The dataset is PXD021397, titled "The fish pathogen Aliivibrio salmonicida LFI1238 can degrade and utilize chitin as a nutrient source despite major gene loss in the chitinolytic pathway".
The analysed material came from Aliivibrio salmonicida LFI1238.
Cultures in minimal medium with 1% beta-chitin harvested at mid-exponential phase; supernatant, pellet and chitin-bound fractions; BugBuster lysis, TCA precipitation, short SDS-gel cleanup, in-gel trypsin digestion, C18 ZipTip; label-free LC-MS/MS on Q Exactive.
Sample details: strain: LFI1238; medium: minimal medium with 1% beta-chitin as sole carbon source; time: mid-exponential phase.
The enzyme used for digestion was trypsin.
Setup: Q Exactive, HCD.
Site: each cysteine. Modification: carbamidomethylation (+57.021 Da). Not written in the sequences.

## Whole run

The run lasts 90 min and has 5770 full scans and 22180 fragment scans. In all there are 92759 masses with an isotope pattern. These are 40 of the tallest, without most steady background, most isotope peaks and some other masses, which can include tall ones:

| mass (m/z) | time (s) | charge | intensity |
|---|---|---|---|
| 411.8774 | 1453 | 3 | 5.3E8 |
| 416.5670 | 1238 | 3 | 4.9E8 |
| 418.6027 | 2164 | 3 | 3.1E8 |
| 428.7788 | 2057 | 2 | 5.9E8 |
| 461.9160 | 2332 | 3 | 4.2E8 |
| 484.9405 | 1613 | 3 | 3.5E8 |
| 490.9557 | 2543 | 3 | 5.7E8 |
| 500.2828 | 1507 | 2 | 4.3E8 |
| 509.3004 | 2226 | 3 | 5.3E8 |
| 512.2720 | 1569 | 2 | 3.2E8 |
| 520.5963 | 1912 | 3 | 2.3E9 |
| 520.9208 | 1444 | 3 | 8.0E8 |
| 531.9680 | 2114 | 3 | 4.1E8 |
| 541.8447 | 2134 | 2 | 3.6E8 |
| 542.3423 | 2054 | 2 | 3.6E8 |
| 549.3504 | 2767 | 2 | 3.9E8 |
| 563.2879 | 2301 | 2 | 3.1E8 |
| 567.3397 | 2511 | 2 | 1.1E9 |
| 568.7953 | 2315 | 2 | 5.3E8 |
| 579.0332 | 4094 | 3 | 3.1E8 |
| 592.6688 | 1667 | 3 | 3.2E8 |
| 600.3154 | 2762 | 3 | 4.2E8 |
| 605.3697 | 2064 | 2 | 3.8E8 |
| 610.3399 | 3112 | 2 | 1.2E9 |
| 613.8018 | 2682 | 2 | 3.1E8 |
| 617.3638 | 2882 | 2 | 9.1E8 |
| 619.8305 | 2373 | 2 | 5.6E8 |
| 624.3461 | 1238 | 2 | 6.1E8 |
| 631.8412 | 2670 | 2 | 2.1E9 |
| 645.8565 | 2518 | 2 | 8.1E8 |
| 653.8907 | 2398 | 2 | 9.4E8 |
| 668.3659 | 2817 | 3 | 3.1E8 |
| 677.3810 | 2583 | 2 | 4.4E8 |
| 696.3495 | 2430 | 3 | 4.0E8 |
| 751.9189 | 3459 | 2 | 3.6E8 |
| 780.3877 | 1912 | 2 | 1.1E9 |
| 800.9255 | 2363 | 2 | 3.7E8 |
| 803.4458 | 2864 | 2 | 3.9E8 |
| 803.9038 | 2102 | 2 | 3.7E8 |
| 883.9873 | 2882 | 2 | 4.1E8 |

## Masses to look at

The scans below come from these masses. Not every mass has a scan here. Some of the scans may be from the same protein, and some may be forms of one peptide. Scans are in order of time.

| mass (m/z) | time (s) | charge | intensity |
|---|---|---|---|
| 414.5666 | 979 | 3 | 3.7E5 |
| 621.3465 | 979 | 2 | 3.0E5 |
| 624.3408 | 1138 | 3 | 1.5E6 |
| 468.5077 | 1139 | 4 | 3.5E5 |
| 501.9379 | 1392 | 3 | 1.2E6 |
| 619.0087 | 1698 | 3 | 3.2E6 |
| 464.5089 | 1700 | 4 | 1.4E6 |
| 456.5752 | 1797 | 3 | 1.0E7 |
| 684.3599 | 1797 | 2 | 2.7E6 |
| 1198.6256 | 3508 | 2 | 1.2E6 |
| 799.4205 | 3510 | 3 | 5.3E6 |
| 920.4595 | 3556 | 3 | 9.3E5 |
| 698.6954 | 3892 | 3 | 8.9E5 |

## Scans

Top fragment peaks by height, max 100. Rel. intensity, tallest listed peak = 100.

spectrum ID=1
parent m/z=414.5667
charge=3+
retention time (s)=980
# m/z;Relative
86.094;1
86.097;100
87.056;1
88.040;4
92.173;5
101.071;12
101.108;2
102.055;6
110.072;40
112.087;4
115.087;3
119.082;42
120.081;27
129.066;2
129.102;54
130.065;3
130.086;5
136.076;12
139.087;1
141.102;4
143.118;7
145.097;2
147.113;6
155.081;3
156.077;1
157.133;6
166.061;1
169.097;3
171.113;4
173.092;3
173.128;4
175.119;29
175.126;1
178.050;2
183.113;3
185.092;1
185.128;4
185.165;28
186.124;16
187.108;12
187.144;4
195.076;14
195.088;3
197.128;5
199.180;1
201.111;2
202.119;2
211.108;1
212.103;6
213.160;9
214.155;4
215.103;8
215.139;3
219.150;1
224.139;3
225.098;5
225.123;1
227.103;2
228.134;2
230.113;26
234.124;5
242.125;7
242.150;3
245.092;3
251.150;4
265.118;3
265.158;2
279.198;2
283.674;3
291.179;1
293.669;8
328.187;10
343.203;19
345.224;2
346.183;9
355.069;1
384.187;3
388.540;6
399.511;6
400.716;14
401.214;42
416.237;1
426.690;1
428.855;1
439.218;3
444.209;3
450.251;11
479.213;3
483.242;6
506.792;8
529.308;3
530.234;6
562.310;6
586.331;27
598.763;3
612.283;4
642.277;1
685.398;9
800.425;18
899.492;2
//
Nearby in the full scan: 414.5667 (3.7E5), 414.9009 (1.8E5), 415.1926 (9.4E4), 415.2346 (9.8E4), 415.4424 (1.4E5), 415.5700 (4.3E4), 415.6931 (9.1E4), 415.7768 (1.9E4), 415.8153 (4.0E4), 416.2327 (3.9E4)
Identified fragments: 175.119 is y1, 401.214 is y3, 201.111 is y3(2+), 529.308 is y4, 265.158 is y4(2+), 586.331 is y5, 293.669 is y5(2+), 685.398 is y6, 800.425 is y7, 400.716 is y7(2+), 899.492 is y8, 450.251 is y8(2+), 506.792 is y9(2+), 230.113 is b2, 384.187 is y3-NH3, 562.310 is y10-NH3(2+), 212.103 is b2-H2O, 202.119 is a2, 185.165 is int. LV-CO, 186.124 is int. GK, 187.108 is int. VD-CO, 213.160 is int. LV, 214.155 is int. QL-CO, 215.103 is int. VD, 227.103 is int. PE, 242.150 is int. QL, 328.187 is int. LVD, 86.097 is L/I immonium, 88.040 is D immonium, 101.071 is Q immonium, 101.108 is K immonium, 102.055 is E immonium, 112.087 is R-NH3 immonium
Top candidate: TQLVDVGKPER
Match probability: 0.99
Source protein: Signal peptidase I (lepB, B6EKN0)

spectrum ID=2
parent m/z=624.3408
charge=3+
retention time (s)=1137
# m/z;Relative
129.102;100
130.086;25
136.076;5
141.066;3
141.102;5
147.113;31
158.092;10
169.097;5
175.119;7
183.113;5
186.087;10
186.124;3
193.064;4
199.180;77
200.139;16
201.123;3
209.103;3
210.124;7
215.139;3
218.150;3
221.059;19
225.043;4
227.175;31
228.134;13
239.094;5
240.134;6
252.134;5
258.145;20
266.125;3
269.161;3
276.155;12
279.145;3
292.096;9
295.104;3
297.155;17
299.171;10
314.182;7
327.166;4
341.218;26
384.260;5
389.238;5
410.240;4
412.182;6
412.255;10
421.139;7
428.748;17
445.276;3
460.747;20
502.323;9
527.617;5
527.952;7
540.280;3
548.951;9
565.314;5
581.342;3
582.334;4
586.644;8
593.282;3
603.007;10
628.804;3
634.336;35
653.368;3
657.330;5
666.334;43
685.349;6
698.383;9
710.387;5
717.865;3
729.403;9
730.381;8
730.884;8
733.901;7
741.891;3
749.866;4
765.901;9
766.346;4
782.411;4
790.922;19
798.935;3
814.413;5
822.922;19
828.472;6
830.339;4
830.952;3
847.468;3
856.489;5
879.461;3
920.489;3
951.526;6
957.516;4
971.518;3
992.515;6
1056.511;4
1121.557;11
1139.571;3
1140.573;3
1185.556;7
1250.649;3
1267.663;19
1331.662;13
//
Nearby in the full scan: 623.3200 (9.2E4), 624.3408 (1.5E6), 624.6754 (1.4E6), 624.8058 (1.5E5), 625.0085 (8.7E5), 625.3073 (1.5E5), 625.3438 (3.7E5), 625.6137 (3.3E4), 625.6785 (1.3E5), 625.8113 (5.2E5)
Identified fragments: 147.113 is y1, 276.155 is y2, 389.238 is y3, 502.323 is y4, 920.489 is y7, 460.747 is y7(2+), 1331.662 is y11, 666.334 is y11(2+), 730.381 is y12(2+), 765.901 is y13(2+), 822.922 is y14(2+), 548.951 is y14(3+), 879.461 is y15(2+), 586.644 is y15(3+), 227.175 is b2, 341.218 is b3, 412.255 is b4, 951.526 is b9, 685.349 is b12(2+), 741.891 is b13(2+), 129.102 is y1-H2O, 130.086 is y1-NH3, 258.145 is y2-H2O, 856.489 is y7-CH4SO, 428.748 is y7-CH4SO(2+), 971.518 is y8-CH4SO, 1267.663 is y11-CH4SO, 634.336 is y11-CH4SO(2+), 657.330 is y11-H2O(2+), 698.383 is y12-CH4SO(2+), 733.901 is y13-CH4SO(2+), 790.922 is y14-CH4SO(2+), 814.413 is y14-NH3(2+), 847.468 is y15-CH4SO(2+), 410.240 is b8-NH3(2+), 199.180 is a2, 384.260 is a4, 603.007 is p-CH4SO(3+), 297.155 is int. PAQ, 299.171 is int. LNA, 314.182 is int. NAK, 412.182 is int. PAQD, 730.884 is y12(2+) isotope
Top candidate: LLNAKPAQDM[Oxidation]RDLLEK
Match probability: 0.99
Source protein: Chaperone protein TorD (torD, B6EH87)

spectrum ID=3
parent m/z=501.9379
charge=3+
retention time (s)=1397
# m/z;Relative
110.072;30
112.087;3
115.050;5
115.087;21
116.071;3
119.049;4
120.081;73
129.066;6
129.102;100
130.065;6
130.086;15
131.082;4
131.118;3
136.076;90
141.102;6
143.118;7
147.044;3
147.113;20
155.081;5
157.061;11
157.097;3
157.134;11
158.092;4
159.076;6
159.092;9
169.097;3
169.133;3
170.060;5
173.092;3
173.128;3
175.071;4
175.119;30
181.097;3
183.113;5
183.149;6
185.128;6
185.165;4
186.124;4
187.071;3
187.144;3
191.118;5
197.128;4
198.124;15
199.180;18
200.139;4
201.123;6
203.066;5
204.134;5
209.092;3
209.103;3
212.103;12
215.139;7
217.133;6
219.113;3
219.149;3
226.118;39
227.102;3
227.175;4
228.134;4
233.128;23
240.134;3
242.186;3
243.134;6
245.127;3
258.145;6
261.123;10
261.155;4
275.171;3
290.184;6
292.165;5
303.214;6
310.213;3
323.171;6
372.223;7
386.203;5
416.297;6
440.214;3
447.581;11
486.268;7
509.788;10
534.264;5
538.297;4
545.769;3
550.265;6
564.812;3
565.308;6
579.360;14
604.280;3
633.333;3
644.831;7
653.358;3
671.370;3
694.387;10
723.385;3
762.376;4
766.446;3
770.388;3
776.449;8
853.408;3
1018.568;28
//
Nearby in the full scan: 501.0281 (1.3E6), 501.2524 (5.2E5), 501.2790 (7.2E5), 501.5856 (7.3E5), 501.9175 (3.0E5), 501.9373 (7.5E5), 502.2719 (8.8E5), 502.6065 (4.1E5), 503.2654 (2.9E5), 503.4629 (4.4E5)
Identified fragments: 175.119 is y1, 303.214 is y2, 416.297 is y3, 579.360 is y4, 290.184 is y4(2+), 694.387 is y5, 1018.568 is y8, 509.788 is y8(2+), 447.581 is y11(3+), 261.123 is b2, 158.092 is y1-NH3, 200.139 is y3-NH3(2+), 564.812 is y9-H2O(2+), 565.308 is y9-NH3(2+), 233.128 is a2, 323.171 is int. PPQ, 440.214 is int. PNID, 534.264 is int. PPQPN, 112.087 is R-NH3 immonium, 136.076 is Y immonium
Top candidate: YPPQPNIDYIKR
Match probability: 0.99
Source protein: Signal peptidase I (lepB, B6EKN0)

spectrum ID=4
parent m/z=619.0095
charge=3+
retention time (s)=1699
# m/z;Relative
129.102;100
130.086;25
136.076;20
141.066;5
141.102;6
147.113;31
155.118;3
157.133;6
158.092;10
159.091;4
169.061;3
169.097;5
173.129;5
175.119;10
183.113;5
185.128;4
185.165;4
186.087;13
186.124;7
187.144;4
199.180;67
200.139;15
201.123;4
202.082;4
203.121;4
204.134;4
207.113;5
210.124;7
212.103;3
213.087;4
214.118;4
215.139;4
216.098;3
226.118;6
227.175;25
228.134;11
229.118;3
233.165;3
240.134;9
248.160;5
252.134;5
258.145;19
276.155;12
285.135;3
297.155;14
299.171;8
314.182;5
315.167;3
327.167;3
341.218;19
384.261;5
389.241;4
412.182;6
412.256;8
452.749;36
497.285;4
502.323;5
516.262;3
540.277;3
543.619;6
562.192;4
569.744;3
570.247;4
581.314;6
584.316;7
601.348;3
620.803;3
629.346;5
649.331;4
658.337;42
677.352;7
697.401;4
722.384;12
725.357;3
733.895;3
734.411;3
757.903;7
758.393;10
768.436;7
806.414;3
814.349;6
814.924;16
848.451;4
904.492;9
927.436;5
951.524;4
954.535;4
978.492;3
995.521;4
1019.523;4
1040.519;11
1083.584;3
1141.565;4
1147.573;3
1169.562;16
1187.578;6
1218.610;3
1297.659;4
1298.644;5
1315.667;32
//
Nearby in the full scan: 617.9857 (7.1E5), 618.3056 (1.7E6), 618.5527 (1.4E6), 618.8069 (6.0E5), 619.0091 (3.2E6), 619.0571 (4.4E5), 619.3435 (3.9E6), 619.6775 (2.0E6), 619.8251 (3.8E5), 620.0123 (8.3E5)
Relative to scan 2, this peptide measures about 15.99 Da lighter. The peaks in common include scan 2's b2, b3, b4, b9, y1, y2, y3 and y4. Moved by the same mass, divided by the ion's charge: that scan's b12(2+) to 677.352, b13(2+) to 733.895, y7 to 904.492, y7(2+) to 452.749, y11 to 1315.667.
Identified fragments: 147.113 is y1, 276.155 is y2, 389.241 is y3, 502.323 is y4, 904.492 is y7, 452.749 is y7(2+), 1019.523 is y8, 1147.573 is y9, 1218.610 is y10, 1315.667 is y11, 658.337 is y11(2+), 722.384 is y12(2+), 757.903 is y13(2+), 814.924 is y14(2+), 543.619 is y14(3+), 581.314 is y15(3+), 227.175 is b2, 341.218 is b3, 412.256 is b4, 951.524 is b9, 677.352 is b12(2+), 733.895 is b13(2+), 129.102 is y1-H2O, 130.086 is y1-NH3, 258.145 is y2-H2O, 1297.659 is y11-H2O, 1298.644 is y11-NH3, 649.331 is y11-H2O(2+), 806.414 is y14-NH3(2+), 199.180 is a2, 384.261 is a4, 141.102 is int. PA-CO, 169.097 is int. PA, 200.139 is int. AK, 201.123 is int. DL-CO, 228.134 is int. LN, 229.118 is int. DL, 297.155 is int. PAQ, 299.171 is int. LNA, 314.182 is int. NAK, 412.182 is int. PAQD, 516.262 is int. MRDL
Top candidate: LLNAKPAQDMRDLLEK
Match probability: 0.99
Source protein: Chaperone protein TorD (torD, B6EH87)
Likely co-fragmented peptide: ANDNM[Oxidation]VANVNSIQESVALSHNVK [z=4] - 186.087 is b2, 497.285 is y4, 562.192 is b5, 584.316 is y5, 697.401 is y6, 768.436 is y7, 954.535 is y9, 1083.584 is y10

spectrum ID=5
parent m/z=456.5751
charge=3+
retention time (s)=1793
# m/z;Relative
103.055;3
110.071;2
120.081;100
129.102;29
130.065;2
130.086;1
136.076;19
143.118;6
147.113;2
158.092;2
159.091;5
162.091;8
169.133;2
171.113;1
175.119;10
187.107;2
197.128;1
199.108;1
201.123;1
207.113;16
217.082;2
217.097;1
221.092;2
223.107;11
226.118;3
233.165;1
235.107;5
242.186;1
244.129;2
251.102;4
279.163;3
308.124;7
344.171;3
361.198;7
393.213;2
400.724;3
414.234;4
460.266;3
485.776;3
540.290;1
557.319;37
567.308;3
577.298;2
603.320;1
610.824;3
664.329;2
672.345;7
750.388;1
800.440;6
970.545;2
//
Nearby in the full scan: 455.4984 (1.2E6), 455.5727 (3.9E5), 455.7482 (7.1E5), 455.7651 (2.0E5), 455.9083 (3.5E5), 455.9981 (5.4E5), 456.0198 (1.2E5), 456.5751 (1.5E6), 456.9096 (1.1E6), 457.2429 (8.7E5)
Identified fragments: 175.119 is y1, 361.198 is y2, 460.266 is y3, 557.319 is y4, 279.163 is y4(2+), 672.345 is y5, 800.440 is y6, 400.724 is y6(2+), 970.545 is y8, 485.776 is y8(2+), 567.308 is y9(2+), 610.824 is y10(2+), 235.107 is b2, 158.092 is y1-NH3, 344.171 is y2-NH3, 540.290 is y4-NH3, 217.097 is b2-H2O, 207.113 is a2, 143.118 is int. GI-CO, 169.133 is int. PV-CO, 171.113 is int. GI, 197.128 is int. PV, 221.092 is int. YG, 223.107 is int. SY-CO, 242.186 is int. IK, 244.129 is int. KD, 251.102 is int. SY, 308.124 is int. SYG, 414.234 is int. GIKD, 120.081 is F immonium, 136.076 is Y immonium, 159.091 is W immonium
Top candidate: FSYGIKDPVWR
Match probability: 0.99
Source protein: Signal peptidase I (lepB, B6EKN0)

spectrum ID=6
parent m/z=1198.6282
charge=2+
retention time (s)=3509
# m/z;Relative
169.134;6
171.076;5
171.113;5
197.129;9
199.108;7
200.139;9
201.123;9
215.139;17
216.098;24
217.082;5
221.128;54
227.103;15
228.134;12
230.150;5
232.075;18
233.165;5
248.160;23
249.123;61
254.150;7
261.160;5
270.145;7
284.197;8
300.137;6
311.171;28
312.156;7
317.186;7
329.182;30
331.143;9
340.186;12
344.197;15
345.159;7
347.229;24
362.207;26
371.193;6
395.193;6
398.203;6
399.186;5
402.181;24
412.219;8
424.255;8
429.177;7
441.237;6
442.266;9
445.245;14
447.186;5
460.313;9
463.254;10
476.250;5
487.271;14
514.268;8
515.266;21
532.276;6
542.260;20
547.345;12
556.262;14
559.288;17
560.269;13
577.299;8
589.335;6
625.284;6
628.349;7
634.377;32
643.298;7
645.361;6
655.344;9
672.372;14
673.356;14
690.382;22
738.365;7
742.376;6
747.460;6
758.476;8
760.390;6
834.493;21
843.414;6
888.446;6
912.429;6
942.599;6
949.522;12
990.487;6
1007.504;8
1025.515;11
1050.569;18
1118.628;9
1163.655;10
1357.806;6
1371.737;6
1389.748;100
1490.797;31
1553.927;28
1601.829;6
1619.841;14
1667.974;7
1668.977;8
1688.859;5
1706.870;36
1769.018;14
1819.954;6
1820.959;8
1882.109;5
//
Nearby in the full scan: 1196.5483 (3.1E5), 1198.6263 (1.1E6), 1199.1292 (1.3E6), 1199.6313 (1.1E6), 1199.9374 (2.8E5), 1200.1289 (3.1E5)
Identified fragments: 248.160 is y2, 347.229 is y3, 460.313 is y4, 547.345 is y5, 634.377 is y6, 747.460 is y7, 834.493 is y8, 949.522 is y9, 1050.569 is y10, 1163.655 is y11, 1389.748 is y13, 1490.797 is y14, 1619.841 is y15, 1706.870 is y16, 1819.954 is y17, 249.123 is b2, 362.207 is b3, 463.254 is b4, 577.299 is b5, 690.382 is b6, 1007.504 is b9, 230.150 is y2-H2O, 1371.737 is y13-H2O, 1601.829 is y15-H2O, 1688.859 is y16-H2O, 344.197 is b3-H2O, 445.245 is b4-H2O, 559.288 is b5-H2O, 560.269 is b5-NH3, 672.372 is b6-H2O, 673.356 is b6-NH3, 760.390 is b7-NH3, 888.446 is b8-H2O, 990.487 is b9-NH3, 221.128 is a2, 171.113 is int. TP-CO, 197.129 is int. LT-H2O, 199.108 is int. TP, 200.139 is int. NL-CO, 201.123 is int. LS, 215.139 is int. LT, 216.098 is int. TN, 217.082 is int. SE, 227.103 is int. PE, 228.134 is int. NL, 233.165 is int. FL-CO, 261.160 is int. FL, 311.171 is int. LTN-H2O, 329.182 is int. LTN, 340.186 is int. PEL, 441.237 is int. TPEL, 442.266 is int. LTNL, 476.250 is int. FLTN, 556.262 is int. PELTD, 643.298 is int. PELTDS, 1820.959 is y17 isotope
Top candidate: TFLTNLSETPELTDSISSIVTK
Match probability: 0.99
Source protein: Chaperone protein TorD (torD, B6EH87)
Likely co-fragmented peptide: ACIGIITNPVNTTVAIAAEVLKK [z=2] - 232.075 is b2, 345.159 is b3, 402.181 is b4, 515.266 is b5, 628.349 is b6, 758.476 is y7, 942.599 is y9, 1357.806 is y13, 1553.927 is y15, 1667.974 is y16, 1769.018 is y17, 1882.109 is y18

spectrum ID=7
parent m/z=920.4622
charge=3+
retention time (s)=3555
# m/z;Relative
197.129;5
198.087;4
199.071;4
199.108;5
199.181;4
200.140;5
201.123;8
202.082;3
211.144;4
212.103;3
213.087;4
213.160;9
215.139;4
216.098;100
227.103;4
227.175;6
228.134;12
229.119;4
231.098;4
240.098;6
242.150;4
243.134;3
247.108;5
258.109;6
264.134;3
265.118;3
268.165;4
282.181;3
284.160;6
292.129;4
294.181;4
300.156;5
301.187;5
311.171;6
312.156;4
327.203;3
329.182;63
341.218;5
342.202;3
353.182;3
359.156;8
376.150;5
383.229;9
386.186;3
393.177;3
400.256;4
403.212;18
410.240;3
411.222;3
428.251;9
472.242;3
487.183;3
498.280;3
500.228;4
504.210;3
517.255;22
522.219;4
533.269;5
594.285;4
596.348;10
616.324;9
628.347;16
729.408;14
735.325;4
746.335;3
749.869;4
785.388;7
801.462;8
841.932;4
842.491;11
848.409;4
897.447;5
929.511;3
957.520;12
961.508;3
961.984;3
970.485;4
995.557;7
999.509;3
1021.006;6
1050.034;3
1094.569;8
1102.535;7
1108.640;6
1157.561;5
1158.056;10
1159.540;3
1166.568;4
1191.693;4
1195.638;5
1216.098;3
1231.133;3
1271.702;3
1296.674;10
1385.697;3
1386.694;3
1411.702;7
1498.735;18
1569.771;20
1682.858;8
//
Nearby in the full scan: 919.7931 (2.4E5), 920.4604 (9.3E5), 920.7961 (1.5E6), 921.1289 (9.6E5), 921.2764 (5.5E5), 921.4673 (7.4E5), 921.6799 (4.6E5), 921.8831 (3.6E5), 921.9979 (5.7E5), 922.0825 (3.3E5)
Identified fragments: 403.212 is y3, 517.255 is y4, 616.324 is y5, 729.408 is y6, 842.491 is y7, 957.520 is y8, 1094.569 is y9, 1296.674 is y11, 1411.702 is y12, 1498.735 is y13, 749.869 is y13(2+), 1569.771 is y14, 785.388 is y14(2+), 1682.858 is y15, 841.932 is y15(2+), 970.485 is y17(2+), 1021.006 is y18(2+), 1102.535 is y19(2+), 1166.568 is y20(2+), 1216.098 is y21(2+), 216.098 is b2, 329.182 is b3, 428.251 is b4, 386.186 is y3-NH3, 500.228 is y4-NH3, 300.156 is y5-NH3(2+), 897.447 is y16-NH3(2+), 1157.561 is y20-H2O(2+), 1158.056 is y20-NH3(2+), 198.087 is b2-H2O, 199.071 is b2-NH3, 311.171 is b3-H2O, 312.156 is b3-NH3, 410.240 is b4-H2O, 411.222 is b4-NH3, 301.187 is a3, 400.256 is a4, 199.181 is int. IL-CO, 200.140 is int. NL-CO, 201.123 is int. DI-CO, 212.103 is int. NP, 213.087 is int. TE-H2O, 213.160 is int. LV, 227.175 is int. IL, 228.134 is int. NL, 229.119 is int. DI, 231.098 is int. TE, 240.098 is int. EQ-H2O, 242.150 is int. QL, 247.108 is int. YT-H2O, 258.109 is int. EQ, 264.134 is int. QY-CO, 265.118 is int. YT, 292.129 is int. QY, 327.203 is int. NLV, 341.218 is int. LVQ, 342.202 is int. DIL, 359.156 is int. TEQ, 393.177 is int. QYT, 472.242 is int. TEQL, 522.219 is int. QYTE
Top candidate: TNLVQYTEQLASDTTHDILVNPMR
Match probability: 0.99
Source protein: Signal peptidase I (lepB, B6EKN0)

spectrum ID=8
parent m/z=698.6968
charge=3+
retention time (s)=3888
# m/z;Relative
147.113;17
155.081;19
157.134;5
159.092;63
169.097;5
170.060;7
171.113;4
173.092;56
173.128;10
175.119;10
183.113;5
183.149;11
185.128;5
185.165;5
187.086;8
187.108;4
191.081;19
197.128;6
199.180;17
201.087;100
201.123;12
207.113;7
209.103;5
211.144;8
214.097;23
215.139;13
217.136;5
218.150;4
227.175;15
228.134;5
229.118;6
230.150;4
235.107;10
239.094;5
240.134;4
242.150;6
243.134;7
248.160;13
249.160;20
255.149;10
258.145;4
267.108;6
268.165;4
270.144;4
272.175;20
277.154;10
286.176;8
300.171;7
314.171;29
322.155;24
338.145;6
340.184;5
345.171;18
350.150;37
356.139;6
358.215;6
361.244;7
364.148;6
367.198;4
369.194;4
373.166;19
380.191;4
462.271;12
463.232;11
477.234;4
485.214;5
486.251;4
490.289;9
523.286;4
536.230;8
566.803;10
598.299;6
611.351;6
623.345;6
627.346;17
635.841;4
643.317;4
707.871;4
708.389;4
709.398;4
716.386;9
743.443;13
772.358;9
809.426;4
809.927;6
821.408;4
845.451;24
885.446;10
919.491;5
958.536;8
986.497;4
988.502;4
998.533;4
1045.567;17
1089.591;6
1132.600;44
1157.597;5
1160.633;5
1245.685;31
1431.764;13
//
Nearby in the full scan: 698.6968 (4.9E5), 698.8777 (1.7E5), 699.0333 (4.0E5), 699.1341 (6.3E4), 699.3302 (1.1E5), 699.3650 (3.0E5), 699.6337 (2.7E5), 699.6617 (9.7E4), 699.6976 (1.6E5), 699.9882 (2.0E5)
Identified fragments: 147.113 is y1, 248.160 is y2, 361.244 is y3, 490.289 is y4, 627.346 is y5, 845.451 is y7, 958.536 is y8, 1045.567 is y9, 523.286 is y9(2+), 1132.600 is y10, 566.803 is y10(2+), 1245.685 is y11, 623.345 is y11(2+), 1431.764 is y12, 716.386 is y12(2+), 809.426 is y13(2+), 201.087 is b2, 314.171 is b3, 477.234 is b4, 230.150 is y2-H2O, 707.871 is y12-NH3(2+), 173.092 is a2, 286.176 is a3, 173.128 is int. LS-CO, 183.113 is int. LS-H2O, 197.128 is int. LT-H2O, 201.123 is int. LS, 209.103 is int. AH, 215.139 is int. LT, 243.134 is int. EI, 249.160 is int. IY-CO, 267.108 is int. HE, 272.175 is int. WL-CO, 277.154 is int. IY, 300.171 is int. WL, 322.155 is int. YW-CO, 338.145 is int. AHE, 345.171 is int. WW-CO, 350.150 is int. YW, 373.166 is int. WW, 380.191 is int. HEL, 463.232 is int. IYW, 485.214 is int. FAHE, 486.251 is int. WWL, 536.230 is int. YWW, 159.092 is W immonium, 809.927 is y13(2+) isotope
Top candidate: AEIYWWLSSLFAHELTK
Match probability: 0.99
Source protein: Chaperone protein TorD (torD, B6EH87)

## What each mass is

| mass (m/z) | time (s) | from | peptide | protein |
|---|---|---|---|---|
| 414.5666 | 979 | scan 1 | TQLVDVGKPER | lepB |
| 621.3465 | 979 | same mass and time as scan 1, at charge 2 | TQLVDVGKPER | lepB |
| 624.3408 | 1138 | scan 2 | LLNAKPAQDM[Oxidation]RDLLEK | torD |
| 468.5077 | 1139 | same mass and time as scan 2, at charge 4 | LLNAKPAQDM[Oxidation]RDLLEK | torD |
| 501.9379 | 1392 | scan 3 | YPPQPNIDYIKR | lepB |
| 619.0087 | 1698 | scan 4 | LLNAKPAQDMRDLLEK | torD |
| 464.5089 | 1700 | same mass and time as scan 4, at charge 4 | LLNAKPAQDMRDLLEK | torD |
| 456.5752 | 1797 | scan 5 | FSYGIKDPVWR | lepB |
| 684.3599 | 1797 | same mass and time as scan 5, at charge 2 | FSYGIKDPVWR | lepB |
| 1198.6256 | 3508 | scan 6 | TFLTNLSETPELTDSISSIVTK | torD |
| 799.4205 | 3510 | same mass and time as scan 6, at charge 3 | TFLTNLSETPELTDSISSIVTK | torD |
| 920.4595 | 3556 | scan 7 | TNLVQYTEQLASDTTHDILVNPMR | lepB |
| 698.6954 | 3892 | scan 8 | AEIYWWLSSLFAHELTK | torD |

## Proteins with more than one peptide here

- Scans 1, 3, 5 and 7: 4 peptides of Signal peptidase I (lepB, B6EKN0). These scans cover residues 107-128, 136-147 and 192-215 of its 300 residues.
- Scans 2, 4, 6 and 8: 3 peptides of Chaperone protein TorD (torD, B6EH87). These scans cover residues 12-28, 41-62 and 105-120 of its 215 residues.